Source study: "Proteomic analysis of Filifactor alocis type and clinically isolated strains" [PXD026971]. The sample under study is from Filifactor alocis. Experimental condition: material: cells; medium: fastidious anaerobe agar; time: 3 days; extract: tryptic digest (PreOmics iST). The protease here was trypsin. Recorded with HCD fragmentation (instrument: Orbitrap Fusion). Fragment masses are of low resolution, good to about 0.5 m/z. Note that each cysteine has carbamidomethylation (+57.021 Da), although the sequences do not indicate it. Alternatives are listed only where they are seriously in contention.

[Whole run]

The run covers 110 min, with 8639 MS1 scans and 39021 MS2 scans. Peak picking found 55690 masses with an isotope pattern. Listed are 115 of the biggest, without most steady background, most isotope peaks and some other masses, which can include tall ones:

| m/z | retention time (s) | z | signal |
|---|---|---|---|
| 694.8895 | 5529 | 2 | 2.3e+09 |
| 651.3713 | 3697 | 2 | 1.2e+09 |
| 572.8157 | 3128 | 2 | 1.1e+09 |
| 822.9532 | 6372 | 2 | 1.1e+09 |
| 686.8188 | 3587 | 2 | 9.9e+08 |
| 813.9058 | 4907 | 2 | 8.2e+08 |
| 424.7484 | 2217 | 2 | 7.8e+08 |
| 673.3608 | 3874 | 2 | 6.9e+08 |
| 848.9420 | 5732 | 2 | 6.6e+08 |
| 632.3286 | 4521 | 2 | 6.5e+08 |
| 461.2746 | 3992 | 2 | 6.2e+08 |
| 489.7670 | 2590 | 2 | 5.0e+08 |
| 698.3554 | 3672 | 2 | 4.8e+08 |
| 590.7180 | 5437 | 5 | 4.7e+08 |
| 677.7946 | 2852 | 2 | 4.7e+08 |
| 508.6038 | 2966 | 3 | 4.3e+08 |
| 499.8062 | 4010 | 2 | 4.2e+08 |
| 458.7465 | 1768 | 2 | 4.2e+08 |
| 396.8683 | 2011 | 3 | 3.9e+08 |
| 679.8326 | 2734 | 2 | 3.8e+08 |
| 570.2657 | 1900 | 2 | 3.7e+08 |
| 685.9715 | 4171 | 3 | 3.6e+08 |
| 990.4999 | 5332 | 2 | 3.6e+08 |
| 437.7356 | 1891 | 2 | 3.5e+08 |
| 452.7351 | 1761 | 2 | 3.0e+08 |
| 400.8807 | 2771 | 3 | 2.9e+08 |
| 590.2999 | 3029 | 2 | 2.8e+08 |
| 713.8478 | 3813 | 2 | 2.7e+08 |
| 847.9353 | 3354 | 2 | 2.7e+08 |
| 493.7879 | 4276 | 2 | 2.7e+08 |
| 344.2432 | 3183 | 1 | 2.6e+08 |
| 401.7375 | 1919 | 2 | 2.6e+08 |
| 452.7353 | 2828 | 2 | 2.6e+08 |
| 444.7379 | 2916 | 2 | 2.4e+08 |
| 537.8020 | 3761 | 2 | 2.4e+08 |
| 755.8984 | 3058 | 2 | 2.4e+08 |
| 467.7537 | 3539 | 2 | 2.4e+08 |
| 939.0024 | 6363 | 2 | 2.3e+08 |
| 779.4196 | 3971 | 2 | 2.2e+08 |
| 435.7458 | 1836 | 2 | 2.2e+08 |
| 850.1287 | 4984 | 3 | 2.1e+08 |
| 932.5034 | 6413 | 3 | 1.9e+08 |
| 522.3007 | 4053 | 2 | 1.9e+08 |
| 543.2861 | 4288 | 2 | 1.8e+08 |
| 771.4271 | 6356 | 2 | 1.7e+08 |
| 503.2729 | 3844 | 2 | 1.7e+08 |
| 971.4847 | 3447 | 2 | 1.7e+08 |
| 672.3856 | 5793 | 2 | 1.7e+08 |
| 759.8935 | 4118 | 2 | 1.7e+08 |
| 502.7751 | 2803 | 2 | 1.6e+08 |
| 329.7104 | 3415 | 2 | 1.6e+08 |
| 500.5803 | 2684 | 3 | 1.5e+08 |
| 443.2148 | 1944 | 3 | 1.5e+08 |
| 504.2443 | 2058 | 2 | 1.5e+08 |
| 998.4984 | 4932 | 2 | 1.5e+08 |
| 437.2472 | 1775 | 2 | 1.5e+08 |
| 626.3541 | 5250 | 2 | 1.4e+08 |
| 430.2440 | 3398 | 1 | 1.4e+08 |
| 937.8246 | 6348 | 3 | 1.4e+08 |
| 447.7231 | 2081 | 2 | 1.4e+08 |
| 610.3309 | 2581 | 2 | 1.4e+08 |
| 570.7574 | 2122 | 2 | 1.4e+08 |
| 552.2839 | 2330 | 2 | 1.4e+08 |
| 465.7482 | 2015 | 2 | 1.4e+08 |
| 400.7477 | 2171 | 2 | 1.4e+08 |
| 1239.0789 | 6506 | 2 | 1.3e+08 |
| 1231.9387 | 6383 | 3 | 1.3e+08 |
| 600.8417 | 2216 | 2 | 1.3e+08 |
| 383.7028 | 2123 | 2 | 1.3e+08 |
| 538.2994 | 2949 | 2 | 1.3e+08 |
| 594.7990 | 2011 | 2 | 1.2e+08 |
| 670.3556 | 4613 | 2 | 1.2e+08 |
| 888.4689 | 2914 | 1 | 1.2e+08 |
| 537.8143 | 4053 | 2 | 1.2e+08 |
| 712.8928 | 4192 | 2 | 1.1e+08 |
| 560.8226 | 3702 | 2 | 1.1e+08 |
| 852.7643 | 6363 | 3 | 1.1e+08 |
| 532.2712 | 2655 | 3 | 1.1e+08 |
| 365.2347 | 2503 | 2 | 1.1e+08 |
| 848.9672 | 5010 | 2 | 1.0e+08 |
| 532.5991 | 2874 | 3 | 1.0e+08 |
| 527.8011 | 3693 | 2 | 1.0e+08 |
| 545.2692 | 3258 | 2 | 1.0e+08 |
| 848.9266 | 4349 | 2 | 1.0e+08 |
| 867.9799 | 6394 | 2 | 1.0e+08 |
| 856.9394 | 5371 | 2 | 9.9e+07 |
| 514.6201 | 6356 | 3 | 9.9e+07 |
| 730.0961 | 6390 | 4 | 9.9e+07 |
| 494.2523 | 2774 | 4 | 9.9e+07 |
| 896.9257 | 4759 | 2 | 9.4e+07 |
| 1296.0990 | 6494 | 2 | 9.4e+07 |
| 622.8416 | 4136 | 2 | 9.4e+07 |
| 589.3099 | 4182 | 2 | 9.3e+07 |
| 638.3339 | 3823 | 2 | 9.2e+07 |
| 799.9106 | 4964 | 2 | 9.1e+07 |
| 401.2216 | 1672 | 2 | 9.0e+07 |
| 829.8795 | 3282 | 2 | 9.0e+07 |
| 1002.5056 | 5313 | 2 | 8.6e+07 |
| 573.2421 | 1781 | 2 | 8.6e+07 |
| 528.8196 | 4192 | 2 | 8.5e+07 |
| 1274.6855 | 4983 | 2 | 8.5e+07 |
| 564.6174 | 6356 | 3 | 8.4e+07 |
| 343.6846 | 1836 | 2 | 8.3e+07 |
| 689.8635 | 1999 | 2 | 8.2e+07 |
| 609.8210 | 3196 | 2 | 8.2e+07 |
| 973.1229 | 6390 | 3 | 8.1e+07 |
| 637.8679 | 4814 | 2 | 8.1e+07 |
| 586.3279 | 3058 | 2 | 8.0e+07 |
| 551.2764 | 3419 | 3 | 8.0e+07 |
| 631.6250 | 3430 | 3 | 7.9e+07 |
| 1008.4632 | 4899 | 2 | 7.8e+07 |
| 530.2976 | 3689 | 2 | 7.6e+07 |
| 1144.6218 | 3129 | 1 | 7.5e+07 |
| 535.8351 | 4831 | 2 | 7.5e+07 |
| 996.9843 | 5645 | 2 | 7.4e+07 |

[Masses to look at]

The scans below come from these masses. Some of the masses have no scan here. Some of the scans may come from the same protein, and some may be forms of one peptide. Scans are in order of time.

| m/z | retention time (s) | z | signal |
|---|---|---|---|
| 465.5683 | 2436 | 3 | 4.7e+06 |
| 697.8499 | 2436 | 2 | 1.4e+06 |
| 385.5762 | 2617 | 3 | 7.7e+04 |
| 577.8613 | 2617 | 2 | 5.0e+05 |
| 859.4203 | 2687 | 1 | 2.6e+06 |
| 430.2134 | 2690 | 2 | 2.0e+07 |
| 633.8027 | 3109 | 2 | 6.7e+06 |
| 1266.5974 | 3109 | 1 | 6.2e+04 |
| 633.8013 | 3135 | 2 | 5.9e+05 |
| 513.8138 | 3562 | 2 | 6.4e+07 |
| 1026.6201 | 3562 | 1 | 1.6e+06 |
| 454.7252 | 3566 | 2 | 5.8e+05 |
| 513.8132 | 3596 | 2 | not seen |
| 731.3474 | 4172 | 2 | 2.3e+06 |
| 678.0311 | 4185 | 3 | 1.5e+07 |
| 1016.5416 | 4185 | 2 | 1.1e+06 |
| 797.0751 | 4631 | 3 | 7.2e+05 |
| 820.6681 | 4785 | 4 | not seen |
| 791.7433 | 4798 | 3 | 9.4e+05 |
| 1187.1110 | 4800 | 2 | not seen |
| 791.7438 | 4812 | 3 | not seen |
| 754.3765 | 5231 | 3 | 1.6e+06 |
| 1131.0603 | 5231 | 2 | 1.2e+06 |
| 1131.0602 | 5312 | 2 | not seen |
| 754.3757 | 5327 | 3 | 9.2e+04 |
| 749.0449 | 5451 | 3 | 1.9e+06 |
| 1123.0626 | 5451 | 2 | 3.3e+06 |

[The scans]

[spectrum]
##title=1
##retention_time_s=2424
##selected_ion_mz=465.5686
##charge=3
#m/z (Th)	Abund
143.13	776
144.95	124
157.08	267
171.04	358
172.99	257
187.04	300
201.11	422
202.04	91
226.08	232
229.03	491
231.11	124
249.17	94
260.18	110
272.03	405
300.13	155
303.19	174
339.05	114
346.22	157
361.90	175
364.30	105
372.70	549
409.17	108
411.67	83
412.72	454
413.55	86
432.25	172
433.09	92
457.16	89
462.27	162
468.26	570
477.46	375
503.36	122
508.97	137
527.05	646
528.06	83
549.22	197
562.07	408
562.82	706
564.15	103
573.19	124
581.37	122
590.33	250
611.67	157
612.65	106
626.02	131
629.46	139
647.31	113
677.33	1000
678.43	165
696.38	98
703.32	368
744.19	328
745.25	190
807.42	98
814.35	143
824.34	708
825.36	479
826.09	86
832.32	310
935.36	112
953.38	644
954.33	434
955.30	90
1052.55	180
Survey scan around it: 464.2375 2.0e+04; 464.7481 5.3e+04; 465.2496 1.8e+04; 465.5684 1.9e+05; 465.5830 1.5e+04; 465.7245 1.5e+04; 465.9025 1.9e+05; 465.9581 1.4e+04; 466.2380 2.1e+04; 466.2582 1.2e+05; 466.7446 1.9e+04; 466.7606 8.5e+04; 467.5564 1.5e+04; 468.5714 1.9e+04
Likeliest peptide: GDVAVEFSSAERK (confidence 99%)
Fragment ions:
a2 144.95
b2 172.99
b3 272.03
y2 303.19
y6++ 339.05
y7++ 412.72
y3 432.25
y8++ 477.46
y4 503.36
y9++ 527.05
y10++ 562.07
y5-NH3 573.19
y5 590.33
y11++ 611.67
y6 677.33
y6 13C 678.43
y7 824.34
y7 13C 825.36
y8-H2O or a10 935.36
y8 953.38
y8 13C 954.33
y9 1052.55

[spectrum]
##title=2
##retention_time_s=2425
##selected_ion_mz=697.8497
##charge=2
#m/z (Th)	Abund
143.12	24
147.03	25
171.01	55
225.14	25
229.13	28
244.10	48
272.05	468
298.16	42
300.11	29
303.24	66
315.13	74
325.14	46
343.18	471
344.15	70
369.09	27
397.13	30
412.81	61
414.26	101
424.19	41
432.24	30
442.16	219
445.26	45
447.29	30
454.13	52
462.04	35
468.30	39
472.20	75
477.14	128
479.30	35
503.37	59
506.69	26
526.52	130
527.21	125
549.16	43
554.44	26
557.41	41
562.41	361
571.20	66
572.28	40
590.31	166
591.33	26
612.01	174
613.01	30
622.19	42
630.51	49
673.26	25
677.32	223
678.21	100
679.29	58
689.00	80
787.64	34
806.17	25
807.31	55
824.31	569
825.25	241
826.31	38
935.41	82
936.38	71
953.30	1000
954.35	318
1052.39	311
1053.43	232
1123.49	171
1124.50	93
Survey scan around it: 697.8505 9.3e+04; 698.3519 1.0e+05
The same neutral mass as scan 1, in a different charge state and at about the same time. Recurring here: scan 1's y6, y7, y7++, y8, y8++, y9, y10++ and y11++.
Likeliest peptide: GDVAVEFSSAERK (confidence 99%)
Fragment ions:
y1 147.03
a3 244.10
b3 272.05
y2 303.24
a4 315.13
b4-H2O 325.14
b4 343.18
y7++ 412.81
a5 or y3-H2O 414.26
b5-H2O 424.19
y3 432.24
b5 442.16
y8++ 477.14
y4 503.37
y9++ 526.52
y10++ 562.41
b6 571.20
y5 590.31
y5 13C 591.33
y11++ 612.01
y6 677.32
y6 13C 678.21
precursor-H2O++ 689.00
y7-NH3 807.31
y7 824.31
y7 13C 825.25
y8-H2O or a10 935.41
y8 953.30
y8 13C 954.35
y9 1052.39
y9 13C 1053.43
y10 1123.49
y10 13C 1124.50

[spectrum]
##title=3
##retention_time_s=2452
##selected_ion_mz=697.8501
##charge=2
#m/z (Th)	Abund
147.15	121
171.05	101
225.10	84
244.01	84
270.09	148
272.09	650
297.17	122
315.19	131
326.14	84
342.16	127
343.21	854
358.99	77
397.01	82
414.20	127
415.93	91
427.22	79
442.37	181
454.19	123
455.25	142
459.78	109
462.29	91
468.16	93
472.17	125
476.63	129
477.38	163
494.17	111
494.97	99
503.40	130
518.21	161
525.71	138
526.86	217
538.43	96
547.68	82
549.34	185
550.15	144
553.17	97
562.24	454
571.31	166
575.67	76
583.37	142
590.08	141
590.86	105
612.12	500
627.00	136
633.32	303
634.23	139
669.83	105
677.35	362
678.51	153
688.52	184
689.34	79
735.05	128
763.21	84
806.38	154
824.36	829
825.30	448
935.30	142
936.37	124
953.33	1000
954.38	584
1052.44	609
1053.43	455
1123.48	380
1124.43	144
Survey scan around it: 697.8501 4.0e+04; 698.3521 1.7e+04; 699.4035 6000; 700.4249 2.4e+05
The same precursor as scan 2 and at about the same time. Shared peaks include scan 2's y7, y8, y8++, y9, y9++, y10, y10++ and y11++.
Likeliest peptide: GDVAVEFSSAERK (confidence 99%)
Fragment ions:
y1 147.15
a3 244.01
b3 272.09
a4 315.19
b4 343.21
a5 or y3-H2O 414.20
b5 442.37
y8++ 477.38
y4 503.40
y9++ 526.86
y10++ 562.24
b6 571.31
y5 590.08
y11++ 612.12
y6 677.35
y6 13C 678.51
y7-H2O 806.38
y7 824.36
y7 13C 825.30
y8 953.33
y8 13C 954.38
y9 1052.44
y9 13C 1053.43
y10 1123.48
y10 13C 1124.43

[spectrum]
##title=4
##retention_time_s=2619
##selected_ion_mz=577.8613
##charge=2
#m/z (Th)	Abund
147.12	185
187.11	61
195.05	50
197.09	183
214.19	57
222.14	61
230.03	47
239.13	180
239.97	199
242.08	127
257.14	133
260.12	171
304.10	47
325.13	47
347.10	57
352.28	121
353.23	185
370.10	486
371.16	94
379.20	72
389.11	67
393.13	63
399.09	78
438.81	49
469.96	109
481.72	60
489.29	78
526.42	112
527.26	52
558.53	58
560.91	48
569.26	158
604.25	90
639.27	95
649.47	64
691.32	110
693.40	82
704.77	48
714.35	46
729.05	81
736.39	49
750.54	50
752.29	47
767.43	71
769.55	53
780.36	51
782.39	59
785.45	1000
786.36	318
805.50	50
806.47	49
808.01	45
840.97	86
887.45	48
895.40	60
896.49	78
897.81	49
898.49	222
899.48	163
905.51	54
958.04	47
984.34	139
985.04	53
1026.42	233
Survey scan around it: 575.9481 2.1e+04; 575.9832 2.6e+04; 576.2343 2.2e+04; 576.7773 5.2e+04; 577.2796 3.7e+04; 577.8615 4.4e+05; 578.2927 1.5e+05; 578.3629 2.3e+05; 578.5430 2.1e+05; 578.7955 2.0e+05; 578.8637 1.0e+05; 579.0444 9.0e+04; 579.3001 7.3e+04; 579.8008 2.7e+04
Likeliest peptide: KQIPVTVELK (confidence 99%)
Fragment ions:
y1 147.12
b2-H2O 239.13
b2-NH3 239.97
y2-H2O 242.08
b2 257.14
y2 260.12
b3-H2O 352.28
b3-NH3 353.23
b3 370.10
y3 389.11
y7++ 393.13
b6-H2O 649.47
y7-H2O 767.43
y7 785.45
y7 13C 786.36
b8 895.40
y8 898.49
y8 13C 899.48
y9 1026.42

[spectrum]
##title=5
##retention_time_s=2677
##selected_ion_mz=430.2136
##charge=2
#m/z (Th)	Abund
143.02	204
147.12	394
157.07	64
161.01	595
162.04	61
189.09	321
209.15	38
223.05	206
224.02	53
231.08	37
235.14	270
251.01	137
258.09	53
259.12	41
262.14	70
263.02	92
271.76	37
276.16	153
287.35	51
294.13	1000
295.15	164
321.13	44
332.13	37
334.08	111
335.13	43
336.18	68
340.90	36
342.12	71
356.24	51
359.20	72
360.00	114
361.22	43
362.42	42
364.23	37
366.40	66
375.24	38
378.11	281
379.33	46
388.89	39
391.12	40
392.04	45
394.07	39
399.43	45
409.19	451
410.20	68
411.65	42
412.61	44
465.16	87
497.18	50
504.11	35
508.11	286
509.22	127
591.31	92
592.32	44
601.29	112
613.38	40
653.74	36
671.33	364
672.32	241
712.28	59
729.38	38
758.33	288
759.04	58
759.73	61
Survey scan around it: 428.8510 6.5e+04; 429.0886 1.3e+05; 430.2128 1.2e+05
Likeliest peptide: TSYVDFK (confidence 99%)
Fragment ions:
y1 147.12
a2 161.01
b2 189.09
y2-H2O 276.16
y2 294.13
b3-H2O 334.08
y3 409.19
y3 13C 410.20
y4 508.11
y4 13C 509.22
y5 671.33
y6 758.33

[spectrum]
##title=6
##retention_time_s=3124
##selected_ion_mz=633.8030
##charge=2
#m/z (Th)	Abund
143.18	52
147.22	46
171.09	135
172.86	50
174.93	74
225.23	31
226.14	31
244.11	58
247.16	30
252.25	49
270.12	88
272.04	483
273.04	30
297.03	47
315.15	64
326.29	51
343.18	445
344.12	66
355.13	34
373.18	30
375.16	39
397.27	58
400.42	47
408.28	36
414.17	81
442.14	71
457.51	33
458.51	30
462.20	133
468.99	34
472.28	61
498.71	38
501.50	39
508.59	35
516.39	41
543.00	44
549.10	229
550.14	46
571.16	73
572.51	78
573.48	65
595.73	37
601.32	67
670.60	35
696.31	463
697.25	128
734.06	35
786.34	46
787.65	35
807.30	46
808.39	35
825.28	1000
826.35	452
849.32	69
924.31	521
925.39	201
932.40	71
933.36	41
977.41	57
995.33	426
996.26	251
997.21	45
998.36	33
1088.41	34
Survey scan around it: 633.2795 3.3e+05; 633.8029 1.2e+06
Compared with scan 1, this peptide measures about 128.09 Da lighter. The peaks in common include that scan's b2 and b3. Moved by the same mass: scan 1's y2 to 174.93 (y1 here), y4 to 375.16 (y3 here), y5 to 462.20 (y4 here), y6 to 549.10 (y5 here), y7 to 696.31 (y6 here).
Likeliest peptide: GDVAVEFSSAER (confidence 99%)
Fragment ions:
b2 172.86
y1 174.93
a3 244.11
b3 272.04
a4 315.15
b4 343.18
y3 375.16
a5 414.17
b5 442.14
y4 462.20
y5 549.10
y5 13C 550.14
b6 571.16
y6 696.31
y6 13C 697.25
y7-H2O 807.30
y7 825.28
y7 13C 826.35
y8 924.31
y8 13C 925.39
y9-H2O 977.41
y9 995.33
y9 13C 996.26

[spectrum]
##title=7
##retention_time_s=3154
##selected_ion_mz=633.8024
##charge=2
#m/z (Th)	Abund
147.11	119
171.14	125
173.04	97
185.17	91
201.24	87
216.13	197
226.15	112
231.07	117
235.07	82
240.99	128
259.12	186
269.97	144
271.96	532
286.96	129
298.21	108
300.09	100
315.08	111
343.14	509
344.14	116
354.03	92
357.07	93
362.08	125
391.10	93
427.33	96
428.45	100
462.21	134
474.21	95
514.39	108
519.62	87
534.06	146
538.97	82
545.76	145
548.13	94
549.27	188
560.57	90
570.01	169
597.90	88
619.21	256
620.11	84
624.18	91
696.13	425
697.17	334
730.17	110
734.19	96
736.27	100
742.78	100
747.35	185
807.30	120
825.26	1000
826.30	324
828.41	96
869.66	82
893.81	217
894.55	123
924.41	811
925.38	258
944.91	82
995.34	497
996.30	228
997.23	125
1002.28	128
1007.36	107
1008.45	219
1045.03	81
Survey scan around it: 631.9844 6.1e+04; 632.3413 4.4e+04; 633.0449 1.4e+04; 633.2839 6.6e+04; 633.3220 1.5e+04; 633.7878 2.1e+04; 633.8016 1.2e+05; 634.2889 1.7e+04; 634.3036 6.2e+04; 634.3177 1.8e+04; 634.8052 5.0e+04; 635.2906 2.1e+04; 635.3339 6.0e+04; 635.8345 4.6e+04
The same precursor as scan 6. Recurring here: that scan's b3, b4, y4, y5, y6, y7, y8 and y9.
Likeliest peptide: GDVAVEFSSAER (confidence 99%)
Fragment ions:
b2 173.04
b3 271.96
a4 315.08
b4 343.14
y4 462.21
y5 549.27
y6 696.13
y7-H2O 807.30
y7 825.26
y7 13C 826.30
y8 924.41
y8 13C 925.38
y9 995.34
y9 13C 996.30

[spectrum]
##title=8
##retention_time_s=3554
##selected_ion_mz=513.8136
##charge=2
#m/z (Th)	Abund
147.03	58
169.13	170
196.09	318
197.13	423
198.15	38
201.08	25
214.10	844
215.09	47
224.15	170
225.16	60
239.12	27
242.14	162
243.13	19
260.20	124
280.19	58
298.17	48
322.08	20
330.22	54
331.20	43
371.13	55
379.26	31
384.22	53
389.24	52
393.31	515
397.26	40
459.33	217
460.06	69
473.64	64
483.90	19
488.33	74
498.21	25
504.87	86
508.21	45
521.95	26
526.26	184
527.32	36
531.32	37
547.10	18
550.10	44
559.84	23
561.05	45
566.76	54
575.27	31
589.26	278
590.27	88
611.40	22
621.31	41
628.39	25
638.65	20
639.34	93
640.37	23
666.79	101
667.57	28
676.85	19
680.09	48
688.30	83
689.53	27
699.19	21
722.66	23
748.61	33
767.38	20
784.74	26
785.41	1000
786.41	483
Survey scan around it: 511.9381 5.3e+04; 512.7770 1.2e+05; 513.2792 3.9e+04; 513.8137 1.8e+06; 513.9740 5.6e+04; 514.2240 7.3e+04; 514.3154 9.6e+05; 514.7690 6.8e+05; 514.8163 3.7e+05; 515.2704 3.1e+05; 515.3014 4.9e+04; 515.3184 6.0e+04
Relative to scan 4, the neutral mass is about 128.10 Da lighter. The peaks in common include scan 4's y1, y2, y3, y7 and y7++. Moved by the same mass: scan 4's b3 to 242.14 (b2 here).
Likeliest peptide: QIPVTVELK (confidence 99%)
Fragment ions:
y1 147.03
a2 214.10
b2-H2O 224.15
b2 242.14
y2 260.20
b3-NH3 322.08
y3-H2O 371.13
y3 389.24
y7++ 393.31
y4 488.33
precursor-H2O++ 504.87
y5 589.26
y5 13C 590.27
b6-NH3 621.31
y6 688.30
y7 785.41
y7 13C 786.41

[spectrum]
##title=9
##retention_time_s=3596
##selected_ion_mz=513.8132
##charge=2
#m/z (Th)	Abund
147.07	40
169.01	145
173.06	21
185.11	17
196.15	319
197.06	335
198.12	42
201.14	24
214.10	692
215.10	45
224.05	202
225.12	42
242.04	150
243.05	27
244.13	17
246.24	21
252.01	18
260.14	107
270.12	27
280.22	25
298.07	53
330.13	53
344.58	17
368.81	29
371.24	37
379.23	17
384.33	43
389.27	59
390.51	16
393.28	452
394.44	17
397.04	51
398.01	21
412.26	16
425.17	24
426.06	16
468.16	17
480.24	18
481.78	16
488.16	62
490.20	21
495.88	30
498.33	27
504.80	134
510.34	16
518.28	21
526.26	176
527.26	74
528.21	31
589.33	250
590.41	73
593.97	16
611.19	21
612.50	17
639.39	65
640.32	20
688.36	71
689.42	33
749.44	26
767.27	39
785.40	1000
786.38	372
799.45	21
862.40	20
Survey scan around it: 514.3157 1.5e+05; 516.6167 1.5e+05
Same precursor as scan 8. Shared peaks include scan 8's y1, y2, y3, y4, y5, y6, y7 and y7++.
Likeliest peptide: QIPVTVELK (confidence 99%)
Fragment ions:
y1 147.07
a2 214.10
b2-H2O 224.05
b2 242.04
y2 260.14
y3-H2O 371.24
y3 389.27
y7++ 393.28
y4 488.16
precursor-H2O++ 504.80
y5 589.33
y5 13C 590.41
y6 688.36
y6 13C 689.42
b7-H2O 749.44
y7 785.40
y7 13C 786.38
b8-H2O 862.40

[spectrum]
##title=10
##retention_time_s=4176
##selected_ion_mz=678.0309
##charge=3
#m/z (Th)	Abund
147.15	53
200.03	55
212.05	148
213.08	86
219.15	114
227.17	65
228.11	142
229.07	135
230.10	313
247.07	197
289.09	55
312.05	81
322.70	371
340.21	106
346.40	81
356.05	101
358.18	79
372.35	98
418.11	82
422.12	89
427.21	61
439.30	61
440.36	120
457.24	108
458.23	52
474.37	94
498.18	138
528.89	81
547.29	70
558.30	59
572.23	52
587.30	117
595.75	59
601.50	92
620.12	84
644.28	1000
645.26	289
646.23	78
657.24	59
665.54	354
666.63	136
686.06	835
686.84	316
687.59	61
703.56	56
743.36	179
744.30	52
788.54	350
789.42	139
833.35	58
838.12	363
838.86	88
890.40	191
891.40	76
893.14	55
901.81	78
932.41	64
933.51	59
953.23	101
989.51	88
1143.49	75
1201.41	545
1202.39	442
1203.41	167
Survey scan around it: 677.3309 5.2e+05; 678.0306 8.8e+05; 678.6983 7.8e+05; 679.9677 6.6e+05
Likeliest peptide: GATQVFVKPDVFVPEEAAK (confidence 99%)
Fragment ions:
y1 147.15
y2-H2O 200.03
b3-H2O 212.05
b3 230.10
y3 289.09
y6++ 322.70
b4-H2O 340.21
b4 358.18
y7++ 372.35
y4 418.11
b5-H2O 439.30
b5 457.24
y5 547.29
b11++ 572.23
b6-NH3 587.30
y11++ 601.50
y6 644.28
y12++ 665.54
b13-H2O++ 686.06
y7 743.36
y7 13C 744.30
y14++ 788.54
y15++ 838.12
y8 890.40
y8 13C 891.40
y16-H2O++ 893.14
y16++ 901.81
y9 989.51
y11 1201.41
y11 13C 1202.39

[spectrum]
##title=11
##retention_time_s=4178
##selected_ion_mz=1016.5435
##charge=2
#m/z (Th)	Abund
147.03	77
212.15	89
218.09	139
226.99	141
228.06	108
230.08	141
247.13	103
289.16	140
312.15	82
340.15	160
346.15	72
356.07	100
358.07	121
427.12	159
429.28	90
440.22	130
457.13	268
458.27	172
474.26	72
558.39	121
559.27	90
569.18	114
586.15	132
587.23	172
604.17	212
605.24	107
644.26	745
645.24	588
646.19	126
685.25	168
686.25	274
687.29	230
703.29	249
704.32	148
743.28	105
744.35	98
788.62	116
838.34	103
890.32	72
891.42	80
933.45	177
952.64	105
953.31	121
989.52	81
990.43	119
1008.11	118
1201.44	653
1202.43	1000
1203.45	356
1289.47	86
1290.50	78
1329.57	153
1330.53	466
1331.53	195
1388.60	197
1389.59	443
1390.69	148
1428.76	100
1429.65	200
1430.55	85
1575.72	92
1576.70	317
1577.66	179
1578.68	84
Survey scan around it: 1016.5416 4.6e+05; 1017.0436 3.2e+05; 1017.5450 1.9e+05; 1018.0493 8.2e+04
Same neutral mass as scan 10, at another charge and at about the same time. Shared peaks include scan 10's y1, y3, y6, y7, y8, y9, y11 and y15++.
Likeliest peptide: GATQVFVKPDVFVPEEAAK (confidence 99%)
Fragment ions:
y1 147.03
y2 218.09
b3 230.08
y3 289.16
b4-H2O 340.15
b4 358.07
b5-NH3 440.22
b5 457.13
b6-H2O 586.15
b6-NH3 587.23
b6 604.17
b6 13C 605.24
y6 644.26
b7-H2O 685.25
b7-NH3 686.25
b7 703.29
b7 13C 704.32
y7 743.28
y15++ 838.34
y8 890.32
y17++ 952.64
y9 989.52
y11 1201.44
b12 1289.47
b12 13C 1290.50
y12 1329.57
b13 1388.60
y13 1428.76
y14 1575.72

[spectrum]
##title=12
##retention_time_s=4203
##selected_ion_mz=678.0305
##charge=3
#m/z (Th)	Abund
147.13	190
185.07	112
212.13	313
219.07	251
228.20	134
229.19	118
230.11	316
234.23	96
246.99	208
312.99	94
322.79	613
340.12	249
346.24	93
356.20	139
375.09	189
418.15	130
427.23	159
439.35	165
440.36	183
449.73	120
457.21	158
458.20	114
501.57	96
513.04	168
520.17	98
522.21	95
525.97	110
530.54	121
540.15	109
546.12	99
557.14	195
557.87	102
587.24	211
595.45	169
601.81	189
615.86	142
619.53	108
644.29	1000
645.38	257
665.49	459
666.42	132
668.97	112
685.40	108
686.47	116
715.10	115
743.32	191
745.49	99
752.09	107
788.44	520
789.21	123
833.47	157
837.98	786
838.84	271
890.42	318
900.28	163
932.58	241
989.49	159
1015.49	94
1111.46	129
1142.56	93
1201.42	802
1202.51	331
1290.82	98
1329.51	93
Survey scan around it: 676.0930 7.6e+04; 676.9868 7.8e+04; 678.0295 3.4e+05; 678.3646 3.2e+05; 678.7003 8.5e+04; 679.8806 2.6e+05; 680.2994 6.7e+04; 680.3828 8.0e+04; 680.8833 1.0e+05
Same precursor as scan 10 and at about the same time. Recurring here: that scan's y6++, y7, y8, y9, y11, y12++, y14++ and y15++.
Likeliest peptide: GATQVFVKPDVFVPEEAAK (confidence 99%)
Fragment ions:
y1 147.13
b3-H2O 212.13
b3 230.11
y6++ 322.79
b4-H2O 340.12
y4 418.15
b5 457.21
b10++ 522.21
b6-NH3 587.24
y6 644.29
y12++ 665.49
b7-H2O 685.40
y13++ 715.10
y7 743.32
y14++ 788.44
y15++ 837.98
y8 890.42
y9 989.49
b11 1142.56
y11 1201.42
y11 13C 1202.51

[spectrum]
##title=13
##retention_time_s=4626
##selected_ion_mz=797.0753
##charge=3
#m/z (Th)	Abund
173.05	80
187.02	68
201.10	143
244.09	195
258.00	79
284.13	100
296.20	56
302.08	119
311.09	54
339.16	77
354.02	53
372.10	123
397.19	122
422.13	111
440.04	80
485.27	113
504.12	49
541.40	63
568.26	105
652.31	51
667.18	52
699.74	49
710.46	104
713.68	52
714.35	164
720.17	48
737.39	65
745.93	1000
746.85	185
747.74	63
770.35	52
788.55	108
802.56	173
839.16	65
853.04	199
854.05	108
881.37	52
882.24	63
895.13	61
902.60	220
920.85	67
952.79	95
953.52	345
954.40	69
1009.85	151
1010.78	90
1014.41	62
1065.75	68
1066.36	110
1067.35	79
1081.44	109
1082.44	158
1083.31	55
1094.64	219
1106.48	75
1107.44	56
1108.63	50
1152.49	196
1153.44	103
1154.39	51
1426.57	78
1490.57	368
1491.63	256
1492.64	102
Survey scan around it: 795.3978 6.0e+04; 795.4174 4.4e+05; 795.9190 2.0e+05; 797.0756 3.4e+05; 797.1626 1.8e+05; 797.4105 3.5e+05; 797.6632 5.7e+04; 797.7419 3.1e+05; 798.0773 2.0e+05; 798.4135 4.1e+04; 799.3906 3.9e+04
Likeliest peptide: GGEQLTVTLPAGIAWNETEM[+15.9949]KK (confidence 99%)
Fragment ions:
b3 244.09
b4-H2O 354.02
b4 372.10
y3 422.13
b5 485.27
y8++ 541.40
b6-H2O 568.26
y5 652.31
y13++ 745.93
y14++ 802.56
y15++ 853.04
b9-H2O 881.37
y16++ 902.60
y17++ 952.79
y18++ 1009.85
y8 1081.44
b12-H2O 1106.48
b12-H2O 13C 1107.44
y9 1152.49
y9 13C 1153.44
y13 1490.57
y13 13C 1491.63

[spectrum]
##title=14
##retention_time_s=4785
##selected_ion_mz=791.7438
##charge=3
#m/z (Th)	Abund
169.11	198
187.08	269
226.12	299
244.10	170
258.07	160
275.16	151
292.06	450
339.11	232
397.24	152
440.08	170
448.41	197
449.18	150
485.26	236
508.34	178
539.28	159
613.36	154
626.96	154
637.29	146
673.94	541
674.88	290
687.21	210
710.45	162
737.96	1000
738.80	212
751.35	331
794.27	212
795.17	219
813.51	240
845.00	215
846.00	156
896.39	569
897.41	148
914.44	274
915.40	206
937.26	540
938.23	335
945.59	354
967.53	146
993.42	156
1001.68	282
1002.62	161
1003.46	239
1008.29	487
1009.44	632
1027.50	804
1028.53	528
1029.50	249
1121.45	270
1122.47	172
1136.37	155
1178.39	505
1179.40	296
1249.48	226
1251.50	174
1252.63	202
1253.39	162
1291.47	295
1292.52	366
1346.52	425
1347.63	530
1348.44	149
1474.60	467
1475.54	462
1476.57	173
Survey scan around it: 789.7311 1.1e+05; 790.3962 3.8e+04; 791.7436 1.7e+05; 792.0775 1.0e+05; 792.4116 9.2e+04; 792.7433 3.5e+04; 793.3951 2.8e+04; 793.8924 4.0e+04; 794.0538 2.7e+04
Compared with scan 13, this peptide measures about 15.99 Da lighter. Shared peaks include that scan's b3 and b5. Shifted by that mass, divided by the ion's charge: scan 13's y9 to 1136.37, y13 to 1474.60, y13++ to 737.96, y14++ to 794.27, y15++ to 845.00.
Likeliest peptide: GGEQLTVTLPAGIAWNETEMKK (confidence 90%)
Fragment ions:
b3-H2O 226.12
b3 244.10
y2 275.16
b5 485.26
y13++ 737.96
y14++ 794.27
y15++ 845.00
y18++ 1001.68
y9 1136.37
y10 1249.48
y13 1474.60
y13 13C 1475.54

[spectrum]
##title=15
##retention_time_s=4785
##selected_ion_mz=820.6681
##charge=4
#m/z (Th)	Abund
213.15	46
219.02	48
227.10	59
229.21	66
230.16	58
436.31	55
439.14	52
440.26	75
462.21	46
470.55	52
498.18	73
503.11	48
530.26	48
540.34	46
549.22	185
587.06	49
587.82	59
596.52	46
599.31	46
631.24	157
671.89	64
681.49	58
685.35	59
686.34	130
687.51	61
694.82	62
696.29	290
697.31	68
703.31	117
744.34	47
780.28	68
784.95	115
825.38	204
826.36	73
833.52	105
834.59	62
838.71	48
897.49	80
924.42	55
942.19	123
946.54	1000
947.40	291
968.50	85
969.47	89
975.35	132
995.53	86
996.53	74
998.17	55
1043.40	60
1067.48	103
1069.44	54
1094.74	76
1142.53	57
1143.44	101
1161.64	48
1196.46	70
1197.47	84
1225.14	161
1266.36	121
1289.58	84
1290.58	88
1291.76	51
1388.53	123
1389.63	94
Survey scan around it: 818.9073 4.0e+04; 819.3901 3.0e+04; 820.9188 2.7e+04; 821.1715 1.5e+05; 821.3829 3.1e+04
Relative to scan 11, this peptide measures about 1247.57 Da heavier. The peaks in common include that scan's b7, b12 and b13.
Likeliest peptide: GATQVFVKPDVFVPEEAAKGDVAVEFSSAER (confidence 99%)
Fragment ions:
b5-H2O 439.14
y4 462.21
y9++ 498.18
y5 549.22
y18+++ 631.24
b7-H2O 685.35
b7-NH3 686.34
b7-NH3 13C 687.51
b13++ 694.82
y6 696.29
y6 13C 697.31
b7 703.31
y22+++ 784.95
y7 825.38
y7 13C 826.36
y16++ 833.52
y8 924.42
y26+++ 942.19
y18++ 946.54
y9 995.53
b10 1043.40
b11 1142.53
b22++ 1143.44
y23++ 1225.14
y12 1266.36
b12 1289.58
b13 1388.53
b13 13C 1389.63

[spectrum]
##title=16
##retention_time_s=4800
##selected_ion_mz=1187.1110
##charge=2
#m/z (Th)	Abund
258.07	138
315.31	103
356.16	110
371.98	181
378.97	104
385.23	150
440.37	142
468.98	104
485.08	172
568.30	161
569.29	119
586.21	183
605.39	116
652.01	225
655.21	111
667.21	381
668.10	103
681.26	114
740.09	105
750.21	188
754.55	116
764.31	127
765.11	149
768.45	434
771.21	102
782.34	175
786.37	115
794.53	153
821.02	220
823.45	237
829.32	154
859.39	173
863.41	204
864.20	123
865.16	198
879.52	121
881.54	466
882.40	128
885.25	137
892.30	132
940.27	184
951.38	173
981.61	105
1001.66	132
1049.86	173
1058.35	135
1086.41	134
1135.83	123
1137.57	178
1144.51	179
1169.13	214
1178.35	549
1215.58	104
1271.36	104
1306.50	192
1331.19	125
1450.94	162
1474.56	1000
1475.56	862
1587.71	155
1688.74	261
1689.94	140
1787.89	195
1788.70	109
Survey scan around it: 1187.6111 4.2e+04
The same neutral mass as scan 14, in a different charge state and at about the same time. The peaks in common include that scan's b5, y13, y14++ and y18++.
Likeliest peptide: GGEQLTVTLPAGIAWNETEMKK (confidence 90%)
Fragment ions:
y2-NH3 258.07
b4 371.98
b5 485.08
b6-H2O 568.30
b6 586.21
b7-H2O 667.21
b7-H2O 13C 668.10
b8 786.37
y14++ 794.53
y18++ 1001.66
precursor-H2O++ 1178.35
y11 1306.50
y13 1474.56
y13 13C 1475.56
y14 1587.71
y15 1688.74
y16 1787.89
y16 13C 1788.70

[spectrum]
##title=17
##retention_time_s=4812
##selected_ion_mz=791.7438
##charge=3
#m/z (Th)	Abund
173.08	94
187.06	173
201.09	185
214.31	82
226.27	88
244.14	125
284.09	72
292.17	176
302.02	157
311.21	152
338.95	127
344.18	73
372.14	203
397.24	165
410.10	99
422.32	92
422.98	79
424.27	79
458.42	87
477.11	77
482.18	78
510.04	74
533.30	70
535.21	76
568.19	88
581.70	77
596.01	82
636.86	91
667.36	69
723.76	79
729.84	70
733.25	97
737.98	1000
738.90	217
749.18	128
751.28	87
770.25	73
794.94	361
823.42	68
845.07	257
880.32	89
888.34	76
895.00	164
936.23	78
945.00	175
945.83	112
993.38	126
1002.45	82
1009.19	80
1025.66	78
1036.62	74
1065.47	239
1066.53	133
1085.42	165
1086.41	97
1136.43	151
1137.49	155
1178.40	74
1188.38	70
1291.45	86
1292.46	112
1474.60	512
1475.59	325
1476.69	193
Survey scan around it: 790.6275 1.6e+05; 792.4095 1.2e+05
Same precursor as scan 14 and at about the same time. Recurring here: that scan's b3, y9, y13, y13++ and y15++.
Likeliest peptide: GGEQLTVTLPAGIAWNETEMKK (confidence 90%)
Fragment ions:
b3 244.14
a4 344.18
b4 372.14
y8++ 533.30
y4 535.21
b6-H2O 568.19
b7-H2O 667.36
y13++ 737.98
y15++ 845.07
y17++ 945.00
y8 1065.47
y8 13C 1066.53
y9 1136.43
y13 1474.60
y13 13C 1475.59

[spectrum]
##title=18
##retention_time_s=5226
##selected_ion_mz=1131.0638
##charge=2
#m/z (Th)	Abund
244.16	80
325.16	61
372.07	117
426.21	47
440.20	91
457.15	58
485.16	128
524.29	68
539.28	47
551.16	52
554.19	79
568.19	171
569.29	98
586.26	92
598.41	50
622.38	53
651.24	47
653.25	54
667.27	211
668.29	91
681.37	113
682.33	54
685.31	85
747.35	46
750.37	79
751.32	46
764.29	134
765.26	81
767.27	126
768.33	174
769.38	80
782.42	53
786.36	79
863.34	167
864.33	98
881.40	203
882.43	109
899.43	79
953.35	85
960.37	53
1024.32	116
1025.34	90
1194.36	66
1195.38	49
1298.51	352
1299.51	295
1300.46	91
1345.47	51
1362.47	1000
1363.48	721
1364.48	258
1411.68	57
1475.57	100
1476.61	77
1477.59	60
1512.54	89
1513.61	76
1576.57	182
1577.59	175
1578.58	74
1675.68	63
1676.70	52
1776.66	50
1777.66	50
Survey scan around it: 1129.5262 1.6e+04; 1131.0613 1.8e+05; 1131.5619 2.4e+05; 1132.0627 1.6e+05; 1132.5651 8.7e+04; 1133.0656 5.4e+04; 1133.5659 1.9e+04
Relative to scan 13, the neutral mass is about 128.09 Da lighter. Recurring here: that scan's b3, b4 and b5. Shifted by that mass: that scan's y5 to 524.29 (y4 here), y8 to 953.35 (y7 here), y9 to 1024.32 (y8 here), y13 to 1362.47 (y12 here).
Likeliest peptide: GGEQLTVTLPAGIAWNETEM[+15.9949]K (confidence 99%)
Fragment ions:
b3 244.16
b4 372.07
a5 457.15
b5 485.16
y4 524.29
b6-H2O 568.19
b6 586.26
y5 653.25
b7-H2O 667.27
b7 685.31
y6 767.27
b8-H2O 768.33
b8 786.36
b9-H2O 881.40
b9 899.43
y7 953.35
y8 1024.32
y8 13C 1025.34
y10 1194.36
y10 13C 1195.38
y12-NH3 1345.47
y12 1362.47
y12 13C 1363.48
y13 1475.57
y14 1576.57
y14 13C 1577.59
y15 1675.68
y15 13C 1676.70
y16 1776.66
y16 13C 1777.66

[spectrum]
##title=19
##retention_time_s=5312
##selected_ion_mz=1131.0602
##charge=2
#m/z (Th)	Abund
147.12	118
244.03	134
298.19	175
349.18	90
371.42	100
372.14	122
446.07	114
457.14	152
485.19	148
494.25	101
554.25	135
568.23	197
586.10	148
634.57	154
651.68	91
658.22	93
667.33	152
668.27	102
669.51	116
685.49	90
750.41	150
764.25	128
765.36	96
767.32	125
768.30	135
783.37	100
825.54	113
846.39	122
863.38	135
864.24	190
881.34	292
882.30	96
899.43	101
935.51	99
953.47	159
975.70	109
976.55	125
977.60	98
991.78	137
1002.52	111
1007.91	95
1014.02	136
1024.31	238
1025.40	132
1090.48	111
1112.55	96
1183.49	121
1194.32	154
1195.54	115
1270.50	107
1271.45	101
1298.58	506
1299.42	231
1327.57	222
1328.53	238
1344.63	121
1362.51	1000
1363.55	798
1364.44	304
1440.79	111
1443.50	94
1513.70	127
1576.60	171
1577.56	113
Same precursor as scan 18. The peaks in common include that scan's b6, b9, y6, y7, y8, y10, y12 and y14.
Likeliest peptide: GGEQLTVTLPAGIAWNETEM[+15.9949]K (confidence 99%)
Fragment ions:
y1 147.12
b3 244.03
b4 372.14
a5 457.14
b5 485.19
b6-H2O 568.23
b6 586.10
b7-H2O 667.33
y6 767.32
b8-H2O 768.30
b9-H2O 881.34
b9 899.43
y7 953.47
y8 1024.31
y8 13C 1025.40
y10 1194.32
y12 1362.51
y12 13C 1363.55
y14 1576.60
y14 13C 1577.56

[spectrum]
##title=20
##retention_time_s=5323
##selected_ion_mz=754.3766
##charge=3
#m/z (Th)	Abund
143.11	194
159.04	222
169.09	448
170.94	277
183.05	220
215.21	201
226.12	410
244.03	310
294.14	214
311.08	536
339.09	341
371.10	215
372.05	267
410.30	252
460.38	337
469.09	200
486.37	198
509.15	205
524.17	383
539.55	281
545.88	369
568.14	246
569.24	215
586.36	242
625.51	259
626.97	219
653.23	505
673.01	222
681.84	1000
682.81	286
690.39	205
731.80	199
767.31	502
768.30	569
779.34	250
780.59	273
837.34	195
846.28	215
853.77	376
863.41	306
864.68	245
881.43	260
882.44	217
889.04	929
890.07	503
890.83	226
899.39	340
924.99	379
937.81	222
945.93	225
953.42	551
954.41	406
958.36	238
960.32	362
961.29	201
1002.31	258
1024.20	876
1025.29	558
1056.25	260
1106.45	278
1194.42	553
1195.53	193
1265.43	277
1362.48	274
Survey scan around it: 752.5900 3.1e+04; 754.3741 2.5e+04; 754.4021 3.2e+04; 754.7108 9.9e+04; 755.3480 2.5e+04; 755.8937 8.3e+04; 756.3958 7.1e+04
Same neutral mass as scan 19, at another charge and at about the same time. Shared peaks include scan 19's b4, b6, b9, y6, y7, y8, y10 and y12.
Likeliest peptide: GGEQLTVTLPAGIAWNETEM[+15.9949]K (confidence 99%)
Fragment ions:
immonium W 159.04
b3 244.03
y2 294.14
b4 372.05
y4 524.17
b6-H2O 568.14
b6 586.36
y5 653.23
y12++ 681.84
y6 767.31
b8-H2O 768.30
b9-H2O 881.43
y16++ 889.04
b9 899.39
y17++ 945.93
y7 953.42
y7 13C 954.41
y8 1024.20
y8 13C 1025.29
y10 1194.42
y10 13C 1195.53
y11 1265.43
y12 1362.48

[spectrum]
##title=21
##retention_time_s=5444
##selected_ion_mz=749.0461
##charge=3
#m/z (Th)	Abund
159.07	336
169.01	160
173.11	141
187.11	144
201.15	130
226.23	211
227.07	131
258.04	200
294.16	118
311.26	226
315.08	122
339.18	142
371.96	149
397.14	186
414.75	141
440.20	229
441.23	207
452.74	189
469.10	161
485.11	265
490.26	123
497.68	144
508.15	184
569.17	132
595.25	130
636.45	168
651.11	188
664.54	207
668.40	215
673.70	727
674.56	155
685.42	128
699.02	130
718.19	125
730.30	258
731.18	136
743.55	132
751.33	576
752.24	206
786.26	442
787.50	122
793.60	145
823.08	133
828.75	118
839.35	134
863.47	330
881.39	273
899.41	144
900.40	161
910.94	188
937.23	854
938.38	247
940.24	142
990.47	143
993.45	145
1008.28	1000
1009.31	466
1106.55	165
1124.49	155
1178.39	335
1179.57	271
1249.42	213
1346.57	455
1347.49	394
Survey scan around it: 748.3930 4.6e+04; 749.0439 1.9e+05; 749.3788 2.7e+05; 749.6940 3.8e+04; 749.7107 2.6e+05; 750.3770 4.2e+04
Relative to scan 19, this peptide measures about 15.99 Da lighter. Recurring here: scan 19's b4, b5 and b9. Shifted by that mass: scan 19's y6 to 751.33, y7 to 937.23, y8 to 1008.28, y10 to 1178.39, y12 to 1346.57.
Likeliest peptide: GGEQLTVTLPAGIAWNETEMK (confidence 99%)
Fragment ions:
immonium W 159.07
b4 371.96
y7++ 469.10
b5 485.11
y4 508.15
b6-NH3 569.17
y12++ 673.70
y13++ 730.30
y6 751.33
y6 13C 752.24
b8 786.26
b9-H2O or y16++ 881.39
b9 899.41
b18-H2O++ 910.94
y7 937.23
y7 13C 938.38
y8 1008.28
y8 13C 1009.31
b12 1124.49
y10 1178.39
y10 13C 1179.57
y11 1249.42
y12 1346.57
y12 13C 1347.49

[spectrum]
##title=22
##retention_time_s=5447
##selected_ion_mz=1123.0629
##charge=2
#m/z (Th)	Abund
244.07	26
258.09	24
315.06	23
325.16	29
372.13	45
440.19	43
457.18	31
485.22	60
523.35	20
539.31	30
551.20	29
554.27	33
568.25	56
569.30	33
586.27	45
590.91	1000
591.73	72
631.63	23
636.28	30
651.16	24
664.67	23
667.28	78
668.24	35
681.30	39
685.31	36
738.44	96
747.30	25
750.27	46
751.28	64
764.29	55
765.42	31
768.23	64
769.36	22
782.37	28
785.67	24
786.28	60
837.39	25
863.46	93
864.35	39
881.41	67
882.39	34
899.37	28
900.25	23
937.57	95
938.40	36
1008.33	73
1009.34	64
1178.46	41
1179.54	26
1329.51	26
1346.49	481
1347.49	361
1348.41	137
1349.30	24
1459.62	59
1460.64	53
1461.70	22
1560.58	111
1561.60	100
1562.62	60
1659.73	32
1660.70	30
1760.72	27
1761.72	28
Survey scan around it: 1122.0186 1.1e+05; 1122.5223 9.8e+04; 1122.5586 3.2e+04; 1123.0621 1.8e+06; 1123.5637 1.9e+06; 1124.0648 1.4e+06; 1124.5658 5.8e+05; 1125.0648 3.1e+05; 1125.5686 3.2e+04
The same neutral mass as scan 21, at another charge and at about the same time. Shared peaks include scan 21's b4, b5, b8, b9, y6, y8, y10 and y12.
Likeliest peptide: GGEQLTVTLPAGIAWNETEMK (confidence 99%)
Fragment ions:
b3 244.07
b4 372.13
a5 457.18
b5 485.22
b6-H2O 568.25
b6 586.27
b7-H2O 667.28
b7 685.31
y6 751.28
b8-H2O 768.23
b8 786.28
b9-H2O 881.41
b9 899.37
y17++ or y7 937.57
y8 1008.33
y10 1178.46
y10 13C 1179.54
y12-NH3 1329.51
y12 1346.49
y12 13C 1347.49
y13 1459.62
y13 13C 1460.64
y14 1560.58
y14 13C 1561.60
y15 1659.73
y15 13C 1660.70
y16 1760.72
y16 13C 1761.72

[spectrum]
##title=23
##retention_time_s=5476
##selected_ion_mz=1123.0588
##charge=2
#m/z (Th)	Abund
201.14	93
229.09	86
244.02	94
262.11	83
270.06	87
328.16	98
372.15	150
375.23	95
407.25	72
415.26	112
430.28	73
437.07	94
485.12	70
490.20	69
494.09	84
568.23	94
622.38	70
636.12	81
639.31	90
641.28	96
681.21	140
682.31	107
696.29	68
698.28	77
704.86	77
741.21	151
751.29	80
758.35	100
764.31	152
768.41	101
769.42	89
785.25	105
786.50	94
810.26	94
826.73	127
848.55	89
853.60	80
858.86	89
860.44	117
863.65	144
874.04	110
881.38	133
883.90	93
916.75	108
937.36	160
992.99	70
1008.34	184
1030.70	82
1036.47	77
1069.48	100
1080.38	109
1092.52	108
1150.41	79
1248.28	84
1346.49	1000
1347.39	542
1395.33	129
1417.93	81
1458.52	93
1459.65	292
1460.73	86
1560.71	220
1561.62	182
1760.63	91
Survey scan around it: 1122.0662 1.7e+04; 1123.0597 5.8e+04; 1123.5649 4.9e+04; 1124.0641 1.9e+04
The same precursor as scan 22 and at about the same time. Recurring here: scan 22's b3, b4, b5, y6, y8, y12, y13 and y14.
Likeliest peptide: GGEQLTVTLPAGIAWNETEMK (confidence 99%)
Fragment ions:
b3 244.02
b4 372.15
y3 407.25
b5 485.12
y4-H2O 490.20
b6-H2O 568.23
y6 751.29
a8 758.35
b8-H2O 768.41
b9-H2O 881.38
y7 937.36
y8 1008.34
y12 1346.49
y12 13C 1347.39
y13 1459.65
y13 13C 1460.73
y14 1560.71
y14 13C 1561.62

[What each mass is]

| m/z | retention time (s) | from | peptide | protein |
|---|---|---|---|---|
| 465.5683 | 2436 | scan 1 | GDVAVEFSSAERK | Copper amine oxidase domain protein (D6GTV7) |
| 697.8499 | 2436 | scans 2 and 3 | GDVAVEFSSAERK | Copper amine oxidase domain protein (D6GTV7) |
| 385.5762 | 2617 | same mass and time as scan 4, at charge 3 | KQIPVTVELK | Copper amine oxidase domain protein (D6GTV7) |
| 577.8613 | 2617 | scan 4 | KQIPVTVELK | Copper amine oxidase domain protein (D6GTV7) |
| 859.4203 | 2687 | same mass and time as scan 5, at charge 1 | TSYVDFK | Copper amine oxidase domain protein (D6GTV7) |
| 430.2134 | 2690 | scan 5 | TSYVDFK | Copper amine oxidase domain protein (D6GTV7) |
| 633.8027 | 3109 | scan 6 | GDVAVEFSSAER | Copper amine oxidase domain protein (D6GTV7) |
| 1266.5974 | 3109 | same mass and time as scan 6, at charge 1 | GDVAVEFSSAER | Copper amine oxidase domain protein (D6GTV7) |
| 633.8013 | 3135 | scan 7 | GDVAVEFSSAER | Copper amine oxidase domain protein (D6GTV7) |
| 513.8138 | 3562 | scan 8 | QIPVTVELK | Copper amine oxidase domain protein (D6GTV7) |
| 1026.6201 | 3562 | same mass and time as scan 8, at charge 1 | QIPVTVELK | Copper amine oxidase domain protein (D6GTV7) |
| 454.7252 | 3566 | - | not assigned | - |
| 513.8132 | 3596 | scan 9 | QIPVTVELK | Copper amine oxidase domain protein (D6GTV7) |
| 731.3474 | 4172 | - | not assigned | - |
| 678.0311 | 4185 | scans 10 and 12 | GATQVFVKPDVFVPEEAAK | Copper amine oxidase domain protein (D6GTV7) |
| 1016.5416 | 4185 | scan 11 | GATQVFVKPDVFVPEEAAK | Copper amine oxidase domain protein (D6GTV7) |
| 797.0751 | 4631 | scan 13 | GGEQLTVTLPAGIAWNETEM[+15.9949]KK | Copper amine oxidase domain protein (D6GTV7) |
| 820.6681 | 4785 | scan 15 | GATQVFVKPDVFVPEEAAKGDVAVEFSSAER | Copper amine oxidase domain protein (D6GTV7) |
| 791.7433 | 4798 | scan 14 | GGEQLTVTLPAGIAWNETEMKK | Copper amine oxidase domain protein (D6GTV7) |
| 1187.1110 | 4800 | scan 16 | GGEQLTVTLPAGIAWNETEMKK | Copper amine oxidase domain protein (D6GTV7) |
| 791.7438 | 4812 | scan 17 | GGEQLTVTLPAGIAWNETEMKK | Copper amine oxidase domain protein (D6GTV7) |
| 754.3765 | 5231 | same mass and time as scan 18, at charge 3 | GGEQLTVTLPAGIAWNETEM[+15.9949]K | Copper amine oxidase domain protein (D6GTV7) |
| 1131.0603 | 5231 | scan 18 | GGEQLTVTLPAGIAWNETEM[+15.9949]K | Copper amine oxidase domain protein (D6GTV7) |
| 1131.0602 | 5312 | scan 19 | GGEQLTVTLPAGIAWNETEM[+15.9949]K | Copper amine oxidase domain protein (D6GTV7) |
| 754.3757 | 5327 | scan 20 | GGEQLTVTLPAGIAWNETEM[+15.9949]K | Copper amine oxidase domain protein (D6GTV7) |
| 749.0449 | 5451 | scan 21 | GGEQLTVTLPAGIAWNETEMK | Copper amine oxidase domain protein (D6GTV7) |
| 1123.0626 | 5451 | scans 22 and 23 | GGEQLTVTLPAGIAWNETEMK | Copper amine oxidase domain protein (D6GTV7) |

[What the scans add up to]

- Scans 1, 2, 3, 4, 5, 6, 7, 8, 9, 10, 11, 12, 13, 14, 15, 16, 17, 18, 19, 20, 21, 22 and 23: 9 peptides of Copper amine oxidase domain protein (HMPREF0389_01546, D6GTV7). These scans cover residues 181-202, 226-257, 286-295 and 304-310 of its 667 residues.